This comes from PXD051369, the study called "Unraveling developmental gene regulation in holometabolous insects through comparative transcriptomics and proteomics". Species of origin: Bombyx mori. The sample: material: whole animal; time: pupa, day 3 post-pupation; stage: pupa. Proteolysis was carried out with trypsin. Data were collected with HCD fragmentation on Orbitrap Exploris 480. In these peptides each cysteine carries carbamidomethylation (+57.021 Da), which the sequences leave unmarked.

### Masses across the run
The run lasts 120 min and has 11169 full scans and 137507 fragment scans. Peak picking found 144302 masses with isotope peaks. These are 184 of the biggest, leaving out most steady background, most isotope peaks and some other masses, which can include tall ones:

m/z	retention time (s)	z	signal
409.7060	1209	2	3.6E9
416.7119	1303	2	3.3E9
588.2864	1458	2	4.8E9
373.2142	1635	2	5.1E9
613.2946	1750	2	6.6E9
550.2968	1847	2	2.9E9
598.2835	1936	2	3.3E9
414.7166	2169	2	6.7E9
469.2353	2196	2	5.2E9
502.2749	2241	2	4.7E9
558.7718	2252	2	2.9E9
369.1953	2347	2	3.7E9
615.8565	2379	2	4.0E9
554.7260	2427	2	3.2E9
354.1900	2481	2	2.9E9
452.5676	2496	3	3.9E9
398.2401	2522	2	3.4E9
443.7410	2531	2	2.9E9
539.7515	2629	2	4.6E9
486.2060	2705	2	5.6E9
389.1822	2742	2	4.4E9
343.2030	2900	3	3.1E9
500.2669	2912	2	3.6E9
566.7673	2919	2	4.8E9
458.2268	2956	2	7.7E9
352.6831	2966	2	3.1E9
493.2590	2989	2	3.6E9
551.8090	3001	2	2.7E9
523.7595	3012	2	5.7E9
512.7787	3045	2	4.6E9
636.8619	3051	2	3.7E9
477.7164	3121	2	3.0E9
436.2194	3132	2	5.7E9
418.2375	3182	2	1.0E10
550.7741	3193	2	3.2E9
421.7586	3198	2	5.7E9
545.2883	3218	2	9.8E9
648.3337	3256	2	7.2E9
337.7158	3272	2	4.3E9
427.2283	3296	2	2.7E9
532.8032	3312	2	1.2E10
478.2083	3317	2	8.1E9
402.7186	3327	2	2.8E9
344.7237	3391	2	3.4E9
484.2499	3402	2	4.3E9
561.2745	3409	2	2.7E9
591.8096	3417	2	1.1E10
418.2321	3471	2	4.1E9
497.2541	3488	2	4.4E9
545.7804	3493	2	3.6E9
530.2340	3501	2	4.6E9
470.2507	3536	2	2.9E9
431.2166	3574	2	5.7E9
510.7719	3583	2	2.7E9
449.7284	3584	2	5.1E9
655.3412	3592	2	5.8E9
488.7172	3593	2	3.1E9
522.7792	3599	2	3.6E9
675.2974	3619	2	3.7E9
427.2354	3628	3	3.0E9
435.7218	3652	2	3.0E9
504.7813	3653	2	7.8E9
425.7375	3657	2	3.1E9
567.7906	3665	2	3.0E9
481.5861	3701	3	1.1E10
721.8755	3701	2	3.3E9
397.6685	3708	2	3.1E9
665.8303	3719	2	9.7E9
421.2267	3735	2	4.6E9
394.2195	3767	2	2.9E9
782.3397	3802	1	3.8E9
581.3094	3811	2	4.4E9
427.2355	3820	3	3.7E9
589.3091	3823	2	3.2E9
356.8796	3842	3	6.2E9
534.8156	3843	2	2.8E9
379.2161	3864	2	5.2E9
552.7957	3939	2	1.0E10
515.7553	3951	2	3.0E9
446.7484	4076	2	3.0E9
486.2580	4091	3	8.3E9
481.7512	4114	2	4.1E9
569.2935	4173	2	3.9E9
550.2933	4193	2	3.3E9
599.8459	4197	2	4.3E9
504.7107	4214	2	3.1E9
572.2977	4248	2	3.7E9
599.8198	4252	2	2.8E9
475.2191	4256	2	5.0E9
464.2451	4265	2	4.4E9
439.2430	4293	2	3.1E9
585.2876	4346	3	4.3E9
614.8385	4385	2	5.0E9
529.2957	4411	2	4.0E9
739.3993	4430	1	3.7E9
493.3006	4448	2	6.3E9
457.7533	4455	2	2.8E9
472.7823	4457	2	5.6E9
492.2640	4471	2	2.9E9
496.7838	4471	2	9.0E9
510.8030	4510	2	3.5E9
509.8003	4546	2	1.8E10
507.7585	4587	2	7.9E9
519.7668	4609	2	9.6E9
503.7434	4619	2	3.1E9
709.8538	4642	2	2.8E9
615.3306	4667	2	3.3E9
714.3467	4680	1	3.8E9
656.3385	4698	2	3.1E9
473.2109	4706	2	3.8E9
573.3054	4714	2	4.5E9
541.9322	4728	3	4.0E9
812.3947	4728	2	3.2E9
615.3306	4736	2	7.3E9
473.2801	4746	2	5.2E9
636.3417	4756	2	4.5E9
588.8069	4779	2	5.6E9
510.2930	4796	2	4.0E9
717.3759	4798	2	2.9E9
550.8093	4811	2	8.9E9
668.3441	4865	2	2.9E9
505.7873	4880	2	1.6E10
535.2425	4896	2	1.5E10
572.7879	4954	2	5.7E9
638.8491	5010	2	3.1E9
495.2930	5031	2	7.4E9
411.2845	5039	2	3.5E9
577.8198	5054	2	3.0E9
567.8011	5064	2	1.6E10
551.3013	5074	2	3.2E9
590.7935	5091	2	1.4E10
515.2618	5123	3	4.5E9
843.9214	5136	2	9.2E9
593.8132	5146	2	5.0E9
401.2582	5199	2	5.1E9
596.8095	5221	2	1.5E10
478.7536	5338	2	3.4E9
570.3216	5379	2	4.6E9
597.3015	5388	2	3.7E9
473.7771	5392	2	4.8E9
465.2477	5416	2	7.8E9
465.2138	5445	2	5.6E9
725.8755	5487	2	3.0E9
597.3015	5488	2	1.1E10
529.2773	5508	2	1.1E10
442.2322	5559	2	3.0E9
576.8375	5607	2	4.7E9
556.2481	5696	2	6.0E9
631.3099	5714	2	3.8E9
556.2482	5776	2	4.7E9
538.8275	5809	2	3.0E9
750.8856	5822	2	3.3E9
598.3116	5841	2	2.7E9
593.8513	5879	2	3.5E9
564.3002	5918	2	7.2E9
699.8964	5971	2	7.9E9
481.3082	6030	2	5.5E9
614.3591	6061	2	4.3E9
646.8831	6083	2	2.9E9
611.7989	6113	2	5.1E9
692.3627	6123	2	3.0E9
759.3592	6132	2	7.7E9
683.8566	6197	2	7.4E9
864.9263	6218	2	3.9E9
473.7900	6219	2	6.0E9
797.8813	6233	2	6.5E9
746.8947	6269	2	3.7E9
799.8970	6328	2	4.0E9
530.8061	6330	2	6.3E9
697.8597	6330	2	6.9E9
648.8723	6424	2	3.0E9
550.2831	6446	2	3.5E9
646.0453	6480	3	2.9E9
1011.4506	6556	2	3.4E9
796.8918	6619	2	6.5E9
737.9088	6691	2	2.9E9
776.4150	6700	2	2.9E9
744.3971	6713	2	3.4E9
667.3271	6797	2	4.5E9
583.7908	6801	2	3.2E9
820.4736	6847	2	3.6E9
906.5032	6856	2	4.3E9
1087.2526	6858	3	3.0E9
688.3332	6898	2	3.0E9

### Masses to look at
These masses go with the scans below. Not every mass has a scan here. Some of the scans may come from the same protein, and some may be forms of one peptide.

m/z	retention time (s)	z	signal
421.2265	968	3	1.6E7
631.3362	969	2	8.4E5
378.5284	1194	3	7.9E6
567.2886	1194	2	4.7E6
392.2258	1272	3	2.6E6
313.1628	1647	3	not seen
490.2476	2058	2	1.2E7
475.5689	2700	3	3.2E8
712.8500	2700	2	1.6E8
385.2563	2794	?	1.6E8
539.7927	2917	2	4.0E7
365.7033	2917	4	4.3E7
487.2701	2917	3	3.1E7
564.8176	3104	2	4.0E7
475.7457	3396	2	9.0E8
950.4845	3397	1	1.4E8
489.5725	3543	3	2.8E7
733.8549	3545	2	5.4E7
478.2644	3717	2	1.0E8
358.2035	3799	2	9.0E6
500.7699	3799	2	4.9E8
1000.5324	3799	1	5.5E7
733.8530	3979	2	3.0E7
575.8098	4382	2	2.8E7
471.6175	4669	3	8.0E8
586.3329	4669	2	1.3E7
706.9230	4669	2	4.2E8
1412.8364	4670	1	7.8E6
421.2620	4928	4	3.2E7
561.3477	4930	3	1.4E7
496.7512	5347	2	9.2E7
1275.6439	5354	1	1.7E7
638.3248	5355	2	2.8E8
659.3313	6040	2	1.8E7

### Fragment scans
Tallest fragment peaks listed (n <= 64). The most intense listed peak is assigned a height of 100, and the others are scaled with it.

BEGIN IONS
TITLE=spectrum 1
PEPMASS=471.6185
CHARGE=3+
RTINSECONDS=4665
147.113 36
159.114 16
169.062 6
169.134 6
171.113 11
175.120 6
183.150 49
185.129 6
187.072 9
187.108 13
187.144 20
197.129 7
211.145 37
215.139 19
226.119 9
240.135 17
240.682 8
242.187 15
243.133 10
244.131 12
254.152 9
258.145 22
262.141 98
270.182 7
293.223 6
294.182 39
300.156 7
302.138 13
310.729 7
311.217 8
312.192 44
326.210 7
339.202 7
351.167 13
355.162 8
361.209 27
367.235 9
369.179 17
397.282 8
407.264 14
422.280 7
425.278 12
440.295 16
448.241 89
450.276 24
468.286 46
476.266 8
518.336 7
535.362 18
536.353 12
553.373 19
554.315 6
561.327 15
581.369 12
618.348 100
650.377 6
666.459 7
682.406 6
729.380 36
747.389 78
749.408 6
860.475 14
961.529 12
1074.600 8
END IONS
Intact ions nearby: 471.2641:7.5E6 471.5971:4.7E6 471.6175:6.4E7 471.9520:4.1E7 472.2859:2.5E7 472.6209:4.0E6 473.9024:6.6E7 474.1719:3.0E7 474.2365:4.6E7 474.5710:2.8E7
Identified fragments: y1 147.113, y2 262.141, y3 361.209, y4 448.241, y5 561.327, y6 618.348, y7 747.389, y8 860.475, y9 961.529, y10 1074.600, y12++ 650.377, b2 242.187, b5 553.373, b6 666.459, y2-H2O 244.131, y7-H2O 729.380, b5-H2O 535.362, internal SV-CO 159.114, internal EG-H2O 169.062, internal GL 171.113, internal PL-CO 183.150, internal EG 187.072, internal SV 187.108, internal LT-CO 187.144, internal LT-H2O 197.129, internal PL 211.145, internal LT 215.139, internal GLS-H2O 240.135, internal IE 243.133, internal GLS 258.145, internal PLT-H2O 294.182, internal IEG 300.156, internal SVD 302.138, internal PLT 312.192, internal PLTI 425.278
What it could be:
#1 IKPLTIEGLSVDK: 99%
Source protein: Troponin T (692913, A0A8R2C620)

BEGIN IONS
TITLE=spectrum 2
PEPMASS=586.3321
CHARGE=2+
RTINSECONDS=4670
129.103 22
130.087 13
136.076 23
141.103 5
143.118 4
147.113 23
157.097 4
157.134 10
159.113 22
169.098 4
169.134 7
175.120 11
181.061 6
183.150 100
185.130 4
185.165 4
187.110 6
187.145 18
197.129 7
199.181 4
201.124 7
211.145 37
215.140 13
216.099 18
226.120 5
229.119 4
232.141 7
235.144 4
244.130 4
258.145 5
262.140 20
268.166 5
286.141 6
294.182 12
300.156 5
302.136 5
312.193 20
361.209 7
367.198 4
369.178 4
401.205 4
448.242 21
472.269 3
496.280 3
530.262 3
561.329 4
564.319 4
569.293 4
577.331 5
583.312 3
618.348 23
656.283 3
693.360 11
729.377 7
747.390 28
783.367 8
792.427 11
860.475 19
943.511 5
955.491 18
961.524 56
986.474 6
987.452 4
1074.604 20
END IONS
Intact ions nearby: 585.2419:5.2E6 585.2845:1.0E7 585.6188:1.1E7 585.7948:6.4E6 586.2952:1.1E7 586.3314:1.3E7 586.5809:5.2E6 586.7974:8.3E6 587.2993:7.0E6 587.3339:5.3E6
Compared with scan 1, this peptide measures about 241.18 Da lighter. Shared peaks include that scan's y3, y4, y5, y6, y7, y8, y9 and y10. Moved by the same mass: that scan's b5 to 312.193 (b3 here).
Identified fragments: y1 147.113, y2 262.140, y3 361.209, y4 448.242, y5 561.329, y6 618.348, y7 747.390, y8 860.475, y9 961.524, y10 1074.604, b2 211.145, b3 312.193, y1-H2O 129.103, y1-NH3 130.087, y2-H2O 244.130, y7-H2O 729.377, y9-H2O 943.511, b3-H2O 294.182, a2 183.150, precursor-H2O++ 577.331, internal SV-CO 159.113, internal SV-H2O 169.098, internal SV 187.110, internal LT-CO 187.145, internal LT-H2O 197.129, internal LS 201.124, internal LT 215.140, internal GLS 258.145, internal IEG 300.156, internal SVD 302.136, internal TIEG 401.205
What it could be:
#1 PLTIEGLSVDK: 99%
Source protein: Troponin T (692913, A0A8R2C620)

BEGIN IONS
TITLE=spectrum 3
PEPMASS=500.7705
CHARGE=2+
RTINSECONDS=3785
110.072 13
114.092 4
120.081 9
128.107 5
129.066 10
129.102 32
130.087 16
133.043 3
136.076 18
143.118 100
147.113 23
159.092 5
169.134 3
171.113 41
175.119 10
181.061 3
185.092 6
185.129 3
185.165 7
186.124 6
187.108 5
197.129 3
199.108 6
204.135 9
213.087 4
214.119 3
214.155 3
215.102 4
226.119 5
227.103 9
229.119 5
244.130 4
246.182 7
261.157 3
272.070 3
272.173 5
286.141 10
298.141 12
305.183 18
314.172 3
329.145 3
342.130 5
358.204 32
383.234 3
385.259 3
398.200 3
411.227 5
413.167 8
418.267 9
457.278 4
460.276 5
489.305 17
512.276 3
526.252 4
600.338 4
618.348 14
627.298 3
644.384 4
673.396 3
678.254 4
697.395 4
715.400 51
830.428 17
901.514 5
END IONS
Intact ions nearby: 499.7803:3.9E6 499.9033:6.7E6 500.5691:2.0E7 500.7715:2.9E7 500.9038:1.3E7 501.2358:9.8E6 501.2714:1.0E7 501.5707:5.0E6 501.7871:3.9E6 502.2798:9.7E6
Identified fragments: y1 147.113, y2 204.135, y3 305.183, y4 418.267, y5 489.305, y6 618.348, y7 715.400, y7++ 358.204, y8 830.428, b2 171.113, b3 286.141, y1-H2O 129.102, y1-NH3 130.087, y2-H2O 186.124, y2-NH3 187.108, y6-H2O 600.338, y7-H2O 697.395, a2 143.118, internal DP-CO 185.092, internal AL 185.129, internal PE-CO 199.108, internal DP 213.087, internal PE 227.103, internal LD 229.119, internal PEA 298.141, internal EAL 314.172, internal DPE 342.130, internal PEAL 411.227, internal DPEA 413.167, internal PEALT 512.276
What it could be:
#1 GLDPEALTGK: 99%
Source protein: Troponin T (692913, A0A8R2C620)

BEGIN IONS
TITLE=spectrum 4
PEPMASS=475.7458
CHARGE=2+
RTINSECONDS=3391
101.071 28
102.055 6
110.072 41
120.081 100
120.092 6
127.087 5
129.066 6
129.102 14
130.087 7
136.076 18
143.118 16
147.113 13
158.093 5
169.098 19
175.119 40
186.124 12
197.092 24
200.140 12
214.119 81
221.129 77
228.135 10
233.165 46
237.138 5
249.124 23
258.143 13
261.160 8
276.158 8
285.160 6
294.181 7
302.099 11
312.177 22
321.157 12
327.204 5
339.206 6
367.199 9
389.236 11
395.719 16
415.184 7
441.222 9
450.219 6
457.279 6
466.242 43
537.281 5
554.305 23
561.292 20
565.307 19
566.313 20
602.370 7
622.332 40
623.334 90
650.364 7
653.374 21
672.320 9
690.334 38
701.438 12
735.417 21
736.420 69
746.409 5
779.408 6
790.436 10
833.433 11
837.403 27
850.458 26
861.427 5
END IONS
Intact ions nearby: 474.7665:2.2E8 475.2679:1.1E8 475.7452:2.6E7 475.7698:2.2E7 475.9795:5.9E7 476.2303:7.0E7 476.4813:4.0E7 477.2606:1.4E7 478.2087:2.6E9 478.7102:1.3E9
Identified fragments: y1 147.113, y2 276.158, y3 389.236, y5 561.292, y6 690.334, y7 837.403, b2 261.160, y1-H2O 129.102, y1-NH3 130.087, y2-H2O 258.143, y6-H2O 672.320, a2 233.165, internal EGD 302.099, internal EGDL 415.184, immonium E 102.055, immonium F 120.081
What it could be:
#1 LFEGDLEK: 99%
Source protein: Troponin T (692913, A0A8R2C620)
Likely also present: TFQQDQDTFHVIEHR [z=4] - y1 175.119, b2 249.124, y2 312.177, y3 441.222, y4 554.305, y5 653.374, y6 790.436

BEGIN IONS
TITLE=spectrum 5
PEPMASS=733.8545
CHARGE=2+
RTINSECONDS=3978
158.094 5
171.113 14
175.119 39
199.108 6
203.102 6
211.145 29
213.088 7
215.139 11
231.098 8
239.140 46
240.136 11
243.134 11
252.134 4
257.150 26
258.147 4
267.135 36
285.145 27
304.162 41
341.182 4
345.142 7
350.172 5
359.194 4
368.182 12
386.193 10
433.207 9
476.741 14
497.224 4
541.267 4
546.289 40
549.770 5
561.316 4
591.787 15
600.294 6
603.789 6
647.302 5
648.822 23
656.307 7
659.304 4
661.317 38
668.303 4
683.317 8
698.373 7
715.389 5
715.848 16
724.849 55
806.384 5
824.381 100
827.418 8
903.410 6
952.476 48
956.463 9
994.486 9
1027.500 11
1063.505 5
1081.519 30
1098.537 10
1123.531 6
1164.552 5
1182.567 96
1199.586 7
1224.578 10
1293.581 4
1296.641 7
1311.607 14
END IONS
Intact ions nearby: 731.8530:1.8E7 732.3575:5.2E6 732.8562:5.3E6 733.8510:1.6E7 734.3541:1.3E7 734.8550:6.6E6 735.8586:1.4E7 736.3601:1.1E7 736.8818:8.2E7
Identified fragments: y1 175.119, y2 304.162, y3 433.207, y4 546.289, y5 661.317, y6 824.381, y7 952.476, y7++ 476.741, y8 1081.519, y8++ 541.267, y9 1182.567, y9++ 591.787, y10 1311.607, y10++ 656.307, b2 285.145, b3 386.193, y1-NH3 158.094, y8-H2O 1063.505, y9-H2O 1164.552, y10-H2O++ 647.302, b2-H2O 267.135, b3-H2O 368.182, b4-H2O 497.224, b7-H2O 903.410, a2 257.150, precursor-H2O++ 724.849, internal ET-CO 203.102, internal ET-H2O 213.088, internal LE-CO 215.139, internal ET 231.098, internal EK-H2O 240.136, internal LE 243.134, internal EK 258.147, internal TEK-H2O 341.182, internal TEK 359.194
What it could be:
#1 (ac)-LETEKYDLEER: 90%
Source protein: Troponin T (692913, A0A8R2C620)

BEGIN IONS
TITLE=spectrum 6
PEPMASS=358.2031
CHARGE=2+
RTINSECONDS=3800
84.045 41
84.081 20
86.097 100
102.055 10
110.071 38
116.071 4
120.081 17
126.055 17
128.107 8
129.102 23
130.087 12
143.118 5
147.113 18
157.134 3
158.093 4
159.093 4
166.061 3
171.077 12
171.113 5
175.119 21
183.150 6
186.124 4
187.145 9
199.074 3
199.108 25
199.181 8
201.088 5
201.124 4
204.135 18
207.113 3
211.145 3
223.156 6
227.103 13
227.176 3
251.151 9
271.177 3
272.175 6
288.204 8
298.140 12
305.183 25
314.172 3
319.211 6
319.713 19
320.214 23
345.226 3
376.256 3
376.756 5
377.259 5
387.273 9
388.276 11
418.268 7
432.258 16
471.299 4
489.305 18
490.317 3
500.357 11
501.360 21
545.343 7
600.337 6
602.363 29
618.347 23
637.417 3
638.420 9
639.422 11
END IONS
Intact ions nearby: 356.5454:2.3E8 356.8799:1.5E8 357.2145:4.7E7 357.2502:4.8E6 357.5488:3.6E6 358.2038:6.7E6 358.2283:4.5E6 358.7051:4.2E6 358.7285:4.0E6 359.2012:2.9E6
Relative to scan 3, this peptide measures about 285.13 Da lighter. The two peak together, so the shorter may have broken off the longer in the ion source. The peaks in common include that scan's y1, y2, y3, y4, y5 and y6.
Identified fragments: y1 147.113, y2 204.135, y3 305.183, y4 418.268, y5 489.305, y6 618.347, b2 227.103, b3 298.140, y1-H2O 129.102, y1-NH3 130.087, y2-H2O 186.124, y4-NH3++ 201.124, y6-H2O 600.337, a2 199.108, internal EAL 314.172, immonium E-H2O 84.045, immonium K-NH3 84.081, immonium L/I 86.097, immonium E 102.055
What it could be:
#1 PEALTGK: 99%
Source protein: Troponin T (692913, A0A8R2C620)

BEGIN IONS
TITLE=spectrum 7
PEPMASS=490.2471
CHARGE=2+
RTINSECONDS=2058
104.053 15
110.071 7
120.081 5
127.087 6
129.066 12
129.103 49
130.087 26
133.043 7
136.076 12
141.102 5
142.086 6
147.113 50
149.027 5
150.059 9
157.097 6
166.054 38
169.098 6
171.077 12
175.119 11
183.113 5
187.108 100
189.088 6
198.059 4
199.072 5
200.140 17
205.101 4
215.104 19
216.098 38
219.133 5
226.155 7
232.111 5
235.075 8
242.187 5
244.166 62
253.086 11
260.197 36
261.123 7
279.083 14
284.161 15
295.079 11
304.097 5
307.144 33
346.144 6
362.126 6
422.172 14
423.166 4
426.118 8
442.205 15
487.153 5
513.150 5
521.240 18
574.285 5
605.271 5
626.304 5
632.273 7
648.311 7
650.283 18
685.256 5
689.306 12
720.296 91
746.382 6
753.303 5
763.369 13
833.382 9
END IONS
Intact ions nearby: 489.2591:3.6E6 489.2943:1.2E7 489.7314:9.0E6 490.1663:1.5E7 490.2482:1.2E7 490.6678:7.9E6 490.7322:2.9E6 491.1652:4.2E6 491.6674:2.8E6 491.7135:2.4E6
Identified fragments: y1 147.113, y2 260.197, b3 442.205, b4 605.271, b5 720.296, b6 833.382, y1-H2O 129.103, y1-NH3 130.087, y2-H2O 242.187, y6-H2O 763.369, immonium Y 136.076
What it could be:
#1 (ac)-RQDYDLK: 80%
Source protein: Troponin T (692913, A0A8R2C620), if the peptide is right

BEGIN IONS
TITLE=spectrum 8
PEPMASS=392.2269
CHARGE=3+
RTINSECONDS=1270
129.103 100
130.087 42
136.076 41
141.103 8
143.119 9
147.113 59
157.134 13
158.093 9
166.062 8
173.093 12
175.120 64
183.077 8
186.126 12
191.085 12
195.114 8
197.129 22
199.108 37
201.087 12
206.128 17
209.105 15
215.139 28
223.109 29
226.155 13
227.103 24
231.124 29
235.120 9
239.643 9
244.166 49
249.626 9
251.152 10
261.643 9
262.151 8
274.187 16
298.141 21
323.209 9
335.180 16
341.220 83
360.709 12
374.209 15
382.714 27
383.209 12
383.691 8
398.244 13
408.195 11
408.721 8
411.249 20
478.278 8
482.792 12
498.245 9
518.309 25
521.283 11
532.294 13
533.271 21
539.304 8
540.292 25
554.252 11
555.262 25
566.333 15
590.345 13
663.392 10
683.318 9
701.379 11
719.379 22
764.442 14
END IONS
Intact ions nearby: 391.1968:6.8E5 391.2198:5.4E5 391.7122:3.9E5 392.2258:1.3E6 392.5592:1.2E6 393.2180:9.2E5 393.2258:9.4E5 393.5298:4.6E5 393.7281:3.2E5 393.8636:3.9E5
Relative to scan 6, the neutral mass is about 459.27 Da heavier. Shared peaks include scan 6's b2, b3 and y1. Shifted by that mass: scan 6's y2 to 663.392 (y6 here), y3 to 764.442 (y7 here).
Identified fragments: y1 147.113, y2 244.166, y3 341.220, y4 478.278, y4++ 239.643, y6 663.392, y7 764.442, y10++ 539.304, b2 227.103, b3 298.141, y1-H2O 129.103, y1-NH3 130.087, y2-H2O 226.155, y3-H2O 323.209, y7-NH3++ 374.209, b8-H2O++ 408.721, a2 199.108
What it could be:
#1 PEALTGKHPPK: 99%
Source protein: Troponin T (692913, A0A8R2C620)

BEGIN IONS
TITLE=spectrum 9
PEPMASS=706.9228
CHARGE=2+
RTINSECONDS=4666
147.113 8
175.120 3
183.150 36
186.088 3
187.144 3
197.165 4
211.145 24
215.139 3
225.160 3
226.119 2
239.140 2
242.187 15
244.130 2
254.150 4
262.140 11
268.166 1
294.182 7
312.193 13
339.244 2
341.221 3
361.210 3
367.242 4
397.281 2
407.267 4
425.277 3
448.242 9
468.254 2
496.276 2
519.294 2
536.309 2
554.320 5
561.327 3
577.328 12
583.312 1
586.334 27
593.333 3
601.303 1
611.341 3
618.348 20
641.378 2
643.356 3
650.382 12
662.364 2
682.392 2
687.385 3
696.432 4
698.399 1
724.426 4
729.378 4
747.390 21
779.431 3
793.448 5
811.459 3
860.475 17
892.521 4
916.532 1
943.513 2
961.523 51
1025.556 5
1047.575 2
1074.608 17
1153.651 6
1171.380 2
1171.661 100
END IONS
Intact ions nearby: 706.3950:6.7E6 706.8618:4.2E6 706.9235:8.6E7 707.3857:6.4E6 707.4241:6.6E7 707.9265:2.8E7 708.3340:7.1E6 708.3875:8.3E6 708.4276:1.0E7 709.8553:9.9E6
The same neutral mass as scan 1, at another charge and at about the same time. Recurring here: scan 1's y4, y5, y6, y7, y8, y9, y10 and y12++.
Identified fragments: y1 147.113, y2 262.140, y3 361.210, y4 448.242, y5 561.327, y6 618.348, y7 747.390, y8 860.475, y9 961.523, y10 1074.608, y11 1171.661, y11++ 586.334, y12++ 650.382, b2 242.187, b3 339.244, y2-H2O 244.130, y7-H2O 729.378, y9-H2O 943.513, y11-H2O 1153.651, y11-H2O++ 577.328, y12-H2O++ 641.378, b2-NH3 225.160, internal PL-CO 183.150, internal LT-CO 187.144, internal PL 211.145, internal LT 215.139, internal PLT-H2O 294.182, internal PLT 312.193, internal PLTI 425.277, internal PLTIE 554.320, internal PLTIEG 611.341
What it could be:
#1 IKPLTIEGLSVDK: 99%
Source protein: Troponin T (692913, A0A8R2C620)

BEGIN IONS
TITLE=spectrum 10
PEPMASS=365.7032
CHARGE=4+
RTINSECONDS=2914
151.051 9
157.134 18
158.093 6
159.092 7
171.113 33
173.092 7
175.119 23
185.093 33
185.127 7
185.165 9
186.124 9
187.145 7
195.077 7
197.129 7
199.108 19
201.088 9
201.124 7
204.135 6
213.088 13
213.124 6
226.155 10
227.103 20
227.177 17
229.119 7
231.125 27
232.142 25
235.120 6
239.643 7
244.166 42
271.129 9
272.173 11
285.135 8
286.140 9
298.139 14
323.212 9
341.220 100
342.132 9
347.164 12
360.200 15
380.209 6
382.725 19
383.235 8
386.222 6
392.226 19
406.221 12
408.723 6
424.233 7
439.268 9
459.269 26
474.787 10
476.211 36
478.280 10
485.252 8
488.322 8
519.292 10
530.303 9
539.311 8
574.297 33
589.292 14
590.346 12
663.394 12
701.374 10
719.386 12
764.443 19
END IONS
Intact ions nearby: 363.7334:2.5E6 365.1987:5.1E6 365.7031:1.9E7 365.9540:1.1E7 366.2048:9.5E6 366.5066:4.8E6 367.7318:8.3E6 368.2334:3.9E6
Compared with scan 8, this peptide measures about 285.12 Da heavier. Shared peaks include that scan's y2, y3, y4, y4++, y6, y7 and y10++.
Identified fragments: y2 244.166, y3 341.220, y4 478.280, y4++ 239.643, y6 663.394, y7 764.443, y7++ 382.725, y8++ 439.268, y9++ 474.787, y10++ 539.311, y11+++ 392.226, b2 171.113, b3 286.140, b12+++ 406.221, y2-H2O 226.155, y3-H2O 323.212, y10-H2O++ 530.303, internal PEA 298.139, internal DPE 342.132, internal TGKH 424.233
What it could be:
#1 GLDPEALTGKHPPK: 99%
Source protein: Troponin T (692913, A0A8R2C620)

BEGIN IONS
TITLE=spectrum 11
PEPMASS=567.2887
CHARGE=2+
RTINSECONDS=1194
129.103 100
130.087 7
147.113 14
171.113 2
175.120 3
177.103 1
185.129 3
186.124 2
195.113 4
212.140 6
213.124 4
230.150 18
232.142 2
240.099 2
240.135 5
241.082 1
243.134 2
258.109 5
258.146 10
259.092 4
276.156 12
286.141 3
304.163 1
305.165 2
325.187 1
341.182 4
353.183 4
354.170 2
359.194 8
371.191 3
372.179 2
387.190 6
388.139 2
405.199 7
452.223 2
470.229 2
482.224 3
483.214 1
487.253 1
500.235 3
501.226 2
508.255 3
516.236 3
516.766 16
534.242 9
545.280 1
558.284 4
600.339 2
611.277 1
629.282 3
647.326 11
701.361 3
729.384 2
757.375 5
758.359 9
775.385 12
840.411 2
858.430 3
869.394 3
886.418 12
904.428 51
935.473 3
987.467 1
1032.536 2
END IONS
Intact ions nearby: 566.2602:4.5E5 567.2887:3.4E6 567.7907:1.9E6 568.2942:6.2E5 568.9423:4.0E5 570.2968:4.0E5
Identified fragments: y1 147.113, y2 276.156, y3 405.199, y4 534.242, y5 647.326, y6 775.385, y7 904.428, y8++ 516.766, b2 230.150, b3 359.194, b4 487.253, b5 600.339, b6 729.384, b7 858.430, b8 987.467, y1-H2O 129.103, y1-NH3 130.087, y2-H2O 258.146, y3-H2O 387.190, y4-H2O 516.236, y6-H2O 757.375, y6-NH3 758.359, y7-H2O 886.418, y8-NH3++ 508.255, b2-H2O 212.140, b2-NH3 213.124, b3-H2O 341.182, b4-NH3 470.229, b7-H2O 840.411, precursor-H2O++ 558.284, internal EQ-H2O 240.099, internal EE-H2O 241.082, internal LE 243.134, internal EQ 258.109, internal EE 259.092, internal EQL-H2O 353.183, internal EQL 371.191, internal LEE 372.179, internal EEE 388.139, internal EQLE 500.235
What it could be:
#1 TKEQLEEEK: 99%
Source protein: Troponin T (692913, A0A8R2C620)

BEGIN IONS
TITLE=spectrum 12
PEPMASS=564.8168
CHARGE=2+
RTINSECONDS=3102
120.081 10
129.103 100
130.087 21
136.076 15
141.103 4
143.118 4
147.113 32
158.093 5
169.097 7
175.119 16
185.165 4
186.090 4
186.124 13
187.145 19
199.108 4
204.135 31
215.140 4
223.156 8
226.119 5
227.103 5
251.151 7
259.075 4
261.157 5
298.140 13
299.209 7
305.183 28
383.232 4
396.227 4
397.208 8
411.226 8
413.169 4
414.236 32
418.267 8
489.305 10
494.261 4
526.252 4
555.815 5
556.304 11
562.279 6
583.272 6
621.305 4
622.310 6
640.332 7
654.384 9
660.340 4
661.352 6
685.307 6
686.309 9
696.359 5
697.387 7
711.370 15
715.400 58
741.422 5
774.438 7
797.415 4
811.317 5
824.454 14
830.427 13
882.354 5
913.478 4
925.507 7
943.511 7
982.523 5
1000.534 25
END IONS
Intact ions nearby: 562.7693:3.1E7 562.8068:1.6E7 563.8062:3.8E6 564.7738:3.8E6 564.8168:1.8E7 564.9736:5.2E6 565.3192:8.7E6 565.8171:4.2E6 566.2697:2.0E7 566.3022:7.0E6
Relative to scan 3, the neutral mass is about 128.09 Da heavier. The peaks in common include scan 3's y1, y2, y3, y4, y5, y7 and y8. Shifted by that mass: that scan's b2 to 299.209 (b3 here), b3 to 414.236 (b4 here).
Identified fragments: y1 147.113, y2 204.135, y3 305.183, y4 418.267, y5 489.305, y7 715.400, y8 830.427, y9 943.511, y10 1000.534, b2 186.124, b3 299.209, b4 414.236, b6 640.332, b7 711.370, b8 824.454, b9 925.507, b10 982.523, y1-H2O 129.103, y1-NH3 130.087, y7-H2O 697.387, b2-NH3 169.097, b4-H2O 396.227, b4-NH3 397.208, b5-NH3 494.261, precursor-H2O++ 555.815, precursor-NH3++ 556.304, internal LT-CO 187.145, internal PE-CO 199.108, internal LT 215.140, internal PE 227.103, internal PEA 298.140, internal PEAL 411.226, internal DPEA 413.169
What it could be:
#1 KGLDPEALTGK: 99%
Source protein: Troponin T (692913, A0A8R2C620)

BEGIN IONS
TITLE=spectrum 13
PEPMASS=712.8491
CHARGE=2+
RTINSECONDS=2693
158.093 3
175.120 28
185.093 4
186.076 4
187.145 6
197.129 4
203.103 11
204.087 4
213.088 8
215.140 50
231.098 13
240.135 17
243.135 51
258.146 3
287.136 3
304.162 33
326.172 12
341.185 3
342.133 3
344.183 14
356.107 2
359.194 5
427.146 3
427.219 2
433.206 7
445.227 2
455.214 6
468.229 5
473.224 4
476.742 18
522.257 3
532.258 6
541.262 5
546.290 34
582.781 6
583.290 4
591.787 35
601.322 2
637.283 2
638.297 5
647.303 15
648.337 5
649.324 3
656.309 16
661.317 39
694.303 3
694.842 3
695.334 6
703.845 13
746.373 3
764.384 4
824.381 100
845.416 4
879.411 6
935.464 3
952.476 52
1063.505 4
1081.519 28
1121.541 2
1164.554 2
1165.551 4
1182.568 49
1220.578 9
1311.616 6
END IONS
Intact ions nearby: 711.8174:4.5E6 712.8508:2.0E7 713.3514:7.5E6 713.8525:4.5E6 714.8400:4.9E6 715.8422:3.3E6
Against scan 5, the neutral mass is about 42.01 Da lighter. Shared peaks include that scan's y7, y7++, y8, y8++, y9, y9++, y10 and y10++. Moved by the same mass: that scan's b2 to 243.135, b3 to 344.183.
Identified fragments: y1 175.120, y2 304.162, y3 433.206, y4 546.290, y5 661.317, y6 824.381, y7 952.476, y7++ 476.742, y8 1081.519, y8++ 541.262, y9 1182.568, y9++ 591.787, y10 1311.616, y10++ 656.309, b2 243.135, b3 344.183, b4 473.224, b5 601.322, b6 764.384, b7 879.411, b9 1121.541, y1-NH3 158.093, y2-NH3 287.136, y7-NH3++ 468.229, y8-H2O 1063.505, y8-H2O++ 532.258, y9-H2O 1164.554, y9-NH3 1165.551, y9-H2O++ 582.781, y10-H2O++ 647.303, b3-H2O 326.172, b4-H2O 455.214, b6-H2O 746.373, a2 215.140, a4 445.227, precursor-H2O++ 703.845, internal ET-CO 203.103, internal ET-H2O 213.088, internal ET 231.098, internal EK-H2O 240.135, internal EK 258.146, internal TEK-H2O 341.185, internal TEK 359.194, internal TEKY 522.257
What it could be:
#1 LETEKYDLEER: 99%
Source protein: Troponin T (692913, A0A8R2C620)

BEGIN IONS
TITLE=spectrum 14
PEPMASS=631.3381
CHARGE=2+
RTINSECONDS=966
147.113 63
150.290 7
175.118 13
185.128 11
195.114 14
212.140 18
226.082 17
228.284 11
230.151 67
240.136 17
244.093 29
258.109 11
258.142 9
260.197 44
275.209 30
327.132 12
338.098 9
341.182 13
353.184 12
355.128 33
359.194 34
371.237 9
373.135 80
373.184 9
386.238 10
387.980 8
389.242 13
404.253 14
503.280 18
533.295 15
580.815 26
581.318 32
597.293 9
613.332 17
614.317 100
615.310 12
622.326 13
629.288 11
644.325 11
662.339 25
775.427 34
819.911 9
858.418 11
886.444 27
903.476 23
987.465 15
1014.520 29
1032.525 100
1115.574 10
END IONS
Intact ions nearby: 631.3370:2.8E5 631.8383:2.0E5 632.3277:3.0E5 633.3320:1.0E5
Relative to scan 11, the neutral mass is about 128.10 Da heavier. The peaks in common include scan 11's b2, b3, b7, b8 and y1. Shifted by that mass: scan 11's y2 to 404.253 (y3 here), y3 to 533.295 (y4 here), y4 to 662.339 (y5 here), y5 to 775.427 (y6 here), y6 to 903.476 (y7 here).
Identified fragments: y1 147.113, y2 275.209, y3 404.253, y4 533.295, y5 662.339, y6 775.427, y7 903.476, y8 1032.525, y9++ 580.815, b2 230.151, b3 359.194, b7 858.418, b8 987.465, b9 1115.574, y3-H2O 386.238, y5-H2O 644.325, y8-H2O 1014.520, b2-H2O 212.140, b3-H2O 341.182, precursor-H2O++ 622.326, internal EQ 258.109, y9++ isotope 581.318
What it could be:
#1 TKEQLEEEKK: 99%
Source protein: Troponin T (692913, A0A8R2C620)

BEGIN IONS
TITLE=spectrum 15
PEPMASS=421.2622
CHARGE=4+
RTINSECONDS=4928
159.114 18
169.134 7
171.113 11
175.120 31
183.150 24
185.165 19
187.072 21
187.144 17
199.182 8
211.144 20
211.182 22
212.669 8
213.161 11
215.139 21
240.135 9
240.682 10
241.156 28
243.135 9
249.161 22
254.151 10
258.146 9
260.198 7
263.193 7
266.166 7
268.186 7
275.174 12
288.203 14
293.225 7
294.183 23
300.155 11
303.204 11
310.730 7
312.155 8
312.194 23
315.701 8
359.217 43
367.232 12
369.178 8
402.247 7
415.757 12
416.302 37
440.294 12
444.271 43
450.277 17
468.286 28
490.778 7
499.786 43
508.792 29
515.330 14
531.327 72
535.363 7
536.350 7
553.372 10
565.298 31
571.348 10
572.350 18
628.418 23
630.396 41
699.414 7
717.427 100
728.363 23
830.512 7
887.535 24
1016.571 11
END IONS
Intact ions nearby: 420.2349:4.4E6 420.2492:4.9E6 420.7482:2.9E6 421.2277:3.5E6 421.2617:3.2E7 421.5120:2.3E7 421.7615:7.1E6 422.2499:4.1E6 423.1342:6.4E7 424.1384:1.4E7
Relative to scan 1, this peptide measures about 269.19 Da heavier. Shared peaks include scan 1's b5. Moved by the same mass: scan 1's y1 to 416.302 (y3 here), y2 to 531.327 (y4 here), y3 to 630.396 (y5 here), y4 to 717.427 (y6 here), y5 to 830.512 (y7 here).
Identified fragments: y1 175.120, y2 288.203, y3 416.302, y4 531.327, y4++ 266.166, y5 630.396, y5++ 315.701, y6 717.427, y6++ 359.217, y7 830.512, y7++ 415.757, y8 887.535, y8++ 444.271, y9 1016.571, y9++ 508.792, b5 553.372, y6-H2O 699.414, y9-H2O++ 499.786, b5-H2O 535.363, b5-NH3 536.350, b5-H2O++ 268.186, internal GL 171.113, internal PL-CO 183.150, internal EG 187.072, internal LT-CO 187.144, internal PL 211.144, internal LT 215.139, internal GLS-H2O 240.135, internal IE 243.135, internal GLS 258.146, internal PLT-H2O 294.183, internal IEG 300.155, internal PLT 312.194
What it could be:
#1 IKPLTIEGLSVDKLR: 99%
Source protein: Troponin T (692913, A0A8R2C620)

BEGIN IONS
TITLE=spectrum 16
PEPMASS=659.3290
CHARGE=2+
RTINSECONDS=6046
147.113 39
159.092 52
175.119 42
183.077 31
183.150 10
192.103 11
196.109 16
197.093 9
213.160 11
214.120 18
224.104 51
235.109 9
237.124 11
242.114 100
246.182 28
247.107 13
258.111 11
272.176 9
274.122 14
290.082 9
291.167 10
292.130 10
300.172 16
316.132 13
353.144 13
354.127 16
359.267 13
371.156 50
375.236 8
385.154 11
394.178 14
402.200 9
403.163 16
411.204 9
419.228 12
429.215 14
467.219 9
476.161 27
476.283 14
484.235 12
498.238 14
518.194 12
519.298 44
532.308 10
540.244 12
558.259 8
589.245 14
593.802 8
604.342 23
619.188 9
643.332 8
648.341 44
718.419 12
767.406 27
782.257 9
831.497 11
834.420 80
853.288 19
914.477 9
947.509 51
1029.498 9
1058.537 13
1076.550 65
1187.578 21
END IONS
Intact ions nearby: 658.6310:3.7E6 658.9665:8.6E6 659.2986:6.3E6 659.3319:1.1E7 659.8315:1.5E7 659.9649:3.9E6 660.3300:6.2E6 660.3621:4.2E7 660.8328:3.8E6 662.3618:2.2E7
Identified fragments: y1 147.113, y2 246.182, y3 359.267, y4 519.298, y5 648.341, y6 834.420, y7 947.509, y8 1076.550, b2 242.114, b3 371.156, y8-H2O 1058.537, y9-NH3 1187.578, y9-H2O++ 593.802, b2-H2O 224.104, b3-H2O 353.144, b3-NH3 354.127, b4-NH3 467.219, a2 214.120, internal IV 213.160, internal QE 258.111, internal LW-CO 272.176, internal CI 274.122, internal EC 290.082, internal LW 300.172, internal WE 316.132, internal ECI-H2O 385.154, internal ECI 403.163, internal ELW-H2O 411.204, internal ELW 429.215, internal WEC 476.161, internal ELWE 558.259, internal LWEC 589.245, immonium W 159.092
What it could be:
#1 (ac)-AQELWECIVK: 85%
Source protein: Troponin T (692913, A0A8R2C620)

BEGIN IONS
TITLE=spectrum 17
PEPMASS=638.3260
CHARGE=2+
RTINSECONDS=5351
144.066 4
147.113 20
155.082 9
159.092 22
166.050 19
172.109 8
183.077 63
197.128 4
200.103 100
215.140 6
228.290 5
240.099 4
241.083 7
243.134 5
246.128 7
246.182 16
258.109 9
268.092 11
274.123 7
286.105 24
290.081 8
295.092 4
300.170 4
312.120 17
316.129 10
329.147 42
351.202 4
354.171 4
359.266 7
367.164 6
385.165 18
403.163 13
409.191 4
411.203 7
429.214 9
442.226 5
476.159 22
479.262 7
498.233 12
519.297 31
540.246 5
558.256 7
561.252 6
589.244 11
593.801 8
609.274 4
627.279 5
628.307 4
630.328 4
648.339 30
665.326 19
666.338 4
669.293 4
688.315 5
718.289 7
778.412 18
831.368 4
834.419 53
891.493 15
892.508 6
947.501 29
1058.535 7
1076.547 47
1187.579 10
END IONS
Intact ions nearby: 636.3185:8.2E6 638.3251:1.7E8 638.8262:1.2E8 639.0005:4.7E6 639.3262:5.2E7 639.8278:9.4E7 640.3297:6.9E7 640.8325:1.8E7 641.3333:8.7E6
Compared with scan 16, this peptide measures about 42.01 Da lighter. Recurring here: that scan's y1, y2, y3, y4, y5, y6, y7 and y8. Shifted by that mass: that scan's b2 to 200.103, b3 to 329.147.
Identified fragments: y1 147.113, y2 246.182, y3 359.266, y4 519.297, y5 648.339, y6 834.419, y7 947.501, y8 1076.547, b2 200.103, b3 329.147, b4 442.226, b5 628.307, y5-H2O 630.328, y8-H2O 1058.535, y9-NH3 1187.579, y9-H2O++ 593.801, b2-NH3 183.077, b3-NH3 312.120, a2 172.109, internal EL-CO 215.140, internal QE-H2O 240.099, internal EL 243.134, internal CI-CO 246.128, internal QE 258.109, internal CI 274.123, internal EC 290.081, internal LW 300.170, internal WE 316.129, internal ECI 403.163, internal ELW-H2O 411.203, internal ELW 429.214, internal WEC 476.159, internal ELWE 558.256, internal LWEC 589.244, immonium W 159.092
What it could be:
#1 AQELWECIVK: 99%
Source protein: Troponin T (692913, A0A8R2C620)

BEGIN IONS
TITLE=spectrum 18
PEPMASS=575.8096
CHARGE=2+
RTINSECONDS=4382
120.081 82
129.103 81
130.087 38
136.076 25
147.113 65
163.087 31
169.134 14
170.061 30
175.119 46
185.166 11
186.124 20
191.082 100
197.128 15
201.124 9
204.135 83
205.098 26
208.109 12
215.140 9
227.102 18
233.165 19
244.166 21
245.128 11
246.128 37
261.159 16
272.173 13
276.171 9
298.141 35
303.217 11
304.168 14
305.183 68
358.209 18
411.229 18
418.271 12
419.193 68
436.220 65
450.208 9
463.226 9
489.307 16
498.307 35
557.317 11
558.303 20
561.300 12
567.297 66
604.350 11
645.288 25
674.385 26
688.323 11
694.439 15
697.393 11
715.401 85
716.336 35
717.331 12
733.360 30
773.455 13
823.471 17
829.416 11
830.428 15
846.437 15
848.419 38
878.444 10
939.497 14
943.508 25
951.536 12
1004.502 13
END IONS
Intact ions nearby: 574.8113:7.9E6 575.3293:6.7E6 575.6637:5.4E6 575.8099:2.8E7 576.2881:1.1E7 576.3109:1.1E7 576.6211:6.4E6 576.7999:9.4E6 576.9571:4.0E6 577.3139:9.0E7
Identified fragments: no assignments
What it could be: no peptide assigned

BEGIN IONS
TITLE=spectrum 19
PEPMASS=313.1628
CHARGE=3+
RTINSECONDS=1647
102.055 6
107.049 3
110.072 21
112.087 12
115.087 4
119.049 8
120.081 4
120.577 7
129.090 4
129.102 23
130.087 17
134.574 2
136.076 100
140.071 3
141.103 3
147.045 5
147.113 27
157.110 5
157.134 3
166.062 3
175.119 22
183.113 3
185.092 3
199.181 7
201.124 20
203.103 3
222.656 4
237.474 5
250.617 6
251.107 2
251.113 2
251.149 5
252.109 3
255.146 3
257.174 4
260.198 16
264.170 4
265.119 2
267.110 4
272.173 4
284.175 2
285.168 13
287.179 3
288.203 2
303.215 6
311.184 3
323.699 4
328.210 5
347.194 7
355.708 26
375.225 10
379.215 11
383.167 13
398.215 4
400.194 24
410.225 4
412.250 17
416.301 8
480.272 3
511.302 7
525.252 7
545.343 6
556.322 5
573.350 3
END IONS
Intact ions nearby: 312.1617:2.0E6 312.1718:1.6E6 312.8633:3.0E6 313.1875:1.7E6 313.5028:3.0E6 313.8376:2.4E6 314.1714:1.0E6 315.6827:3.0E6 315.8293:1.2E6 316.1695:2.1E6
Identified fragments: y1 147.113, y2 260.198, y3 375.225, b2 285.168, b3 400.194, y1-H2O 129.102, y1-NH3 130.087, b2-NH3++ 134.574, b3-NH3 383.167, a2 257.174, immonium R-NH3 112.087, immonium Y 136.076
What it could be:
#1 RQDYDLK: 98%
Source protein: Troponin T (692913, A0A8R2C620)

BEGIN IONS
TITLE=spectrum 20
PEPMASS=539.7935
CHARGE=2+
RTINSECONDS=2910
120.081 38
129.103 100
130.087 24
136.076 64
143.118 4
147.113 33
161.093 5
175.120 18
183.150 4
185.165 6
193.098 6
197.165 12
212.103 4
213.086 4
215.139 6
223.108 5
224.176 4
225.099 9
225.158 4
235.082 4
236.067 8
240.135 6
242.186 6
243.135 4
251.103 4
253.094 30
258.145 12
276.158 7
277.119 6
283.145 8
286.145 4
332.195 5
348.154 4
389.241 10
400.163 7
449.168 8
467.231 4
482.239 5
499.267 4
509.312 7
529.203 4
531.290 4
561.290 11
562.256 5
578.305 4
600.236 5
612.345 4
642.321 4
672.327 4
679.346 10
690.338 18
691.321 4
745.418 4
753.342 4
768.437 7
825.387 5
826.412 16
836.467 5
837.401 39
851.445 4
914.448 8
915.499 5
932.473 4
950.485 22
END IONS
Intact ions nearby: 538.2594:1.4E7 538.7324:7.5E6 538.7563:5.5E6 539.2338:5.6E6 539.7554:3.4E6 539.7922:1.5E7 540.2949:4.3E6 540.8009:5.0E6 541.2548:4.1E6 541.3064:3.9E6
Relative to scan 4, this peptide measures about 128.10 Da heavier. Recurring here: scan 4's y1, y2, y3, y5 and y7.
Identified fragments: y1 147.113, y2 276.158, y3 389.241, y5 561.290, y7 837.401, y8 950.485, b2 242.186, b8 932.473, y1-H2O 129.103, y1-NH3 130.087, y2-H2O 258.145, y8-NH3++ 467.231, b2-H2O 224.176, b2-NH3 225.158, internal FEGD 449.168, immonium F 120.081
What it could be:
#1 KLFEGDLEK: 99%
Source protein: Troponin T (692913, A0A8R2C620)
Likely also present: DHFEAFGQK [z=2] - b2 253.094, y3 332.195, b3 400.163, b4 529.203, y6 679.346, y7 826.412

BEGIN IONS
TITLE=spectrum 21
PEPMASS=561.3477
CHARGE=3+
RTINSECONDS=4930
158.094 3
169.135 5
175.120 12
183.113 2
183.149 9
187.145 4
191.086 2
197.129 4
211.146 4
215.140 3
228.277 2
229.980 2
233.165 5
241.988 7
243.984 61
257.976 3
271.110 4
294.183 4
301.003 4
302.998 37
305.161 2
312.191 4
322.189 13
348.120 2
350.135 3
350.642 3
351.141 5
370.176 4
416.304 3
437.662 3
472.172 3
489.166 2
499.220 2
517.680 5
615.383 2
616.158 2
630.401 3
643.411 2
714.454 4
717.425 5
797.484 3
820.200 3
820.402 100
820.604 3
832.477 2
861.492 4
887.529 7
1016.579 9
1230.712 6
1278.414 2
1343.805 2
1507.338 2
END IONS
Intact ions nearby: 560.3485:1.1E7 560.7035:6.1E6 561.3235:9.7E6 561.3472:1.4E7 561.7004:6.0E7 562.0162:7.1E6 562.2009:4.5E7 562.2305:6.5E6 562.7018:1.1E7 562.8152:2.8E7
The same neutral mass as scan 15, in a different charge state and at about the same time. The peaks in common include that scan's y1, y3, y5, y6, y8 and y9.
Identified fragments: y1 175.120, y3 416.304, y5 630.401, y6 717.425, y8 887.529, y9 1016.579, y11 1230.712, y12 1343.805, y1-NH3 158.094
What it could be:
#1 IKPLTIEGLSVDKLR: 90%
Source protein: Troponin T (692913, A0A8R2C620)

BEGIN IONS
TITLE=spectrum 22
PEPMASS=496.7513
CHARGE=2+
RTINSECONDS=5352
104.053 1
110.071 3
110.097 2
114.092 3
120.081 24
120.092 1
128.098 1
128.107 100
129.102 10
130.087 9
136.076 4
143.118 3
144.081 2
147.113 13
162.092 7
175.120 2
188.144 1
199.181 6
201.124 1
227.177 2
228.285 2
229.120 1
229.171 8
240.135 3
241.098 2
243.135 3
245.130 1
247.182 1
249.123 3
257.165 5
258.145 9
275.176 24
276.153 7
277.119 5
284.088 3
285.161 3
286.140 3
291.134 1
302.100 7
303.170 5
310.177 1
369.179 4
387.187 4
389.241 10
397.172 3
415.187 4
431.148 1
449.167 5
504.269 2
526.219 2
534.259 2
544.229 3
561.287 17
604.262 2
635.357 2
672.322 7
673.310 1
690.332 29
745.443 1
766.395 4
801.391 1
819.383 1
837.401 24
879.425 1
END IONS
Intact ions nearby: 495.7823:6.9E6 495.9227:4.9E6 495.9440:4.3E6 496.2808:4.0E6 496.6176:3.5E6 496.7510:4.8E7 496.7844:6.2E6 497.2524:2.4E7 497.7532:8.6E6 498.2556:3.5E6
Against scan 4, the neutral mass is about 42.01 Da heavier. The peaks in common include that scan's y1, y2, y3, y5, y6 and y7. Moved by the same mass: that scan's b2 to 303.170.
Identified fragments: y1 147.113, y2 276.153, y3 389.241, y4 504.269, y5 561.287, y6 690.332, y7 837.401, b2 303.170, b5 604.262, y1-H2O 129.102, y1-NH3 130.087, y2-H2O 258.145, y6-H2O 672.322, y6-NH3 673.310, y7-H2O 819.383, b2-H2O 285.161, a1 128.107, a2 275.176, internal DL-CO 201.124, internal DL 229.120, internal LE 243.135, internal FE-CO 249.123, internal FE 277.119, internal EGD-H2O 284.088, internal GDL 286.140, internal EGD 302.100, internal FEGD 449.167, immonium F 120.081
What it could be:
#1 (ac)-LFEGDLEK: 75%
Source protein: Troponin T (692913, A0A8R2C620), if the peptide is right

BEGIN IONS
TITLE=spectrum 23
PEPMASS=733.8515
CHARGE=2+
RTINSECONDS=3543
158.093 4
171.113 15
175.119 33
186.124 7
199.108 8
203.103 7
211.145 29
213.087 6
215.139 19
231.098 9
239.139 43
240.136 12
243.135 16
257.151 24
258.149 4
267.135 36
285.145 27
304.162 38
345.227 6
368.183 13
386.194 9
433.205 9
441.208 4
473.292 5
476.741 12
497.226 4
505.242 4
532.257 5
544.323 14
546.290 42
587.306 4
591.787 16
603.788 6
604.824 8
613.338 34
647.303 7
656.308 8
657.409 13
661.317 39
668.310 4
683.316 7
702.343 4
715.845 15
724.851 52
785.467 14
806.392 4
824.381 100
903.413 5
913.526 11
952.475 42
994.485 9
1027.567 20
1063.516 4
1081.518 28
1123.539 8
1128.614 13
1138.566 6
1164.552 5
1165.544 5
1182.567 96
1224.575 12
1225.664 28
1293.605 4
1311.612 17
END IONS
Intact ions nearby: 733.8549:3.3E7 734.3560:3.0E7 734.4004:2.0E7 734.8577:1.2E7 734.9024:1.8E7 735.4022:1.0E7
Same precursor as scan 5, but 7 min earlier. The peaks in common include scan 5's y6, y7, y7++, y8, y9, y9++, y10 and y10++.
Identified fragments: y1 175.119, y2 304.162, y3 433.205, y4 546.290, y5 661.317, y6 824.381, y7 952.475, y7++ 476.741, y8 1081.518, y9 1182.567, y9++ 591.787, y10 1311.612, y10++ 656.308, b2 285.145, b3 386.194, b6 806.392, y1-NH3 158.093, y8-H2O 1063.516, y8-H2O++ 532.257, y9-H2O 1164.552, y9-NH3 1165.544, y10-H2O 1293.605, y10-H2O++ 647.303, b2-H2O 267.135, b3-H2O 368.183, b4-H2O 497.226, b7-H2O 903.413, a2 257.151, precursor-H2O++ 724.851, internal ET-CO 203.103, internal ET-H2O 213.087, internal LE-CO 215.139, internal ET 231.098, internal LE 243.135
What it could be:
#1 (ac)-LETEKYDLEER: 85%
Source protein: Troponin T (692913, A0A8R2C620)

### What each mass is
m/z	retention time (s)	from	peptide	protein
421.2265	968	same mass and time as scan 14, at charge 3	TKEQLEEEKK	Troponin T (A0A8R2C620)
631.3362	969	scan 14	TKEQLEEEKK	Troponin T (A0A8R2C620)
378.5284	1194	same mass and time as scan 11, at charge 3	TKEQLEEEK	Troponin T (A0A8R2C620)
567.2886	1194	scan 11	TKEQLEEEK	Troponin T (A0A8R2C620)
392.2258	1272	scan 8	PEALTGKHPPK	Troponin T (A0A8R2C620)
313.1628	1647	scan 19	RQDYDLK	Troponin T (A0A8R2C620)
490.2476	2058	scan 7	(ac)-RQDYDLK (uncertain)	Troponin T (A0A8R2C620), if the peptide is right
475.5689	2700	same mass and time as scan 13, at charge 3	LETEKYDLEER	Troponin T (A0A8R2C620)
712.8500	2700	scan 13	LETEKYDLEER	Troponin T (A0A8R2C620)
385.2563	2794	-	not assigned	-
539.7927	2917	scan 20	KLFEGDLEK	Troponin T (A0A8R2C620)
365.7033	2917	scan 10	GLDPEALTGKHPPK	Troponin T (A0A8R2C620)
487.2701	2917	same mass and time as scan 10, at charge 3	GLDPEALTGKHPPK	Troponin T (A0A8R2C620)
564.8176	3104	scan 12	KGLDPEALTGK	Troponin T (A0A8R2C620)
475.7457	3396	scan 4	LFEGDLEK	Troponin T (A0A8R2C620)
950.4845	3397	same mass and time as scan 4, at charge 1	LFEGDLEK	Troponin T (A0A8R2C620)
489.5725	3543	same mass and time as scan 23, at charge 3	(ac)-LETEKYDLEER	Troponin T (A0A8R2C620)
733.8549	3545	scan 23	(ac)-LETEKYDLEER	Troponin T (A0A8R2C620)
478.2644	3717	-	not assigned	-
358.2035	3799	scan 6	PEALTGK	Troponin T (A0A8R2C620)
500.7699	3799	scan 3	GLDPEALTGK	Troponin T (A0A8R2C620)
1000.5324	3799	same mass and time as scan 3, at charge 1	GLDPEALTGK	Troponin T (A0A8R2C620)
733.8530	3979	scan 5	(ac)-LETEKYDLEER	Troponin T (A0A8R2C620)
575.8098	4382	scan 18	not assigned	-
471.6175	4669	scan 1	IKPLTIEGLSVDK	Troponin T (A0A8R2C620)
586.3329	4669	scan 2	PLTIEGLSVDK	Troponin T (A0A8R2C620)
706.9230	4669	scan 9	IKPLTIEGLSVDK	Troponin T (A0A8R2C620)
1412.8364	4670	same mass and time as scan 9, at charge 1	IKPLTIEGLSVDK	Troponin T (A0A8R2C620)
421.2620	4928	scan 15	IKPLTIEGLSVDKLR	Troponin T (A0A8R2C620)
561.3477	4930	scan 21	IKPLTIEGLSVDKLR	Troponin T (A0A8R2C620)
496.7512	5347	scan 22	(ac)-LFEGDLEK (uncertain)	Troponin T (A0A8R2C620), if the peptide is right
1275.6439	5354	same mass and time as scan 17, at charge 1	AQELWECIVK	Troponin T (A0A8R2C620)
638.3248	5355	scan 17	AQELWECIVK	Troponin T (A0A8R2C620)
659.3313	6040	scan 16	(ac)-AQELWECIVK	Troponin T (A0A8R2C620)

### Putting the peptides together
- Scans 1, 2, 3, 4, 5, 6, 8, 9, 10, 11, 12, 13, 14, 15, 16, 17, 19, 20, 21 and 23: 15 peptides of Troponin T (692913, A0A8R2C620). These scans cover residues 170-179, 186-200, 203-223, 226-232, 249-263 and 284-292 of its 389 residues. Scans 7 and 22 may belong here too.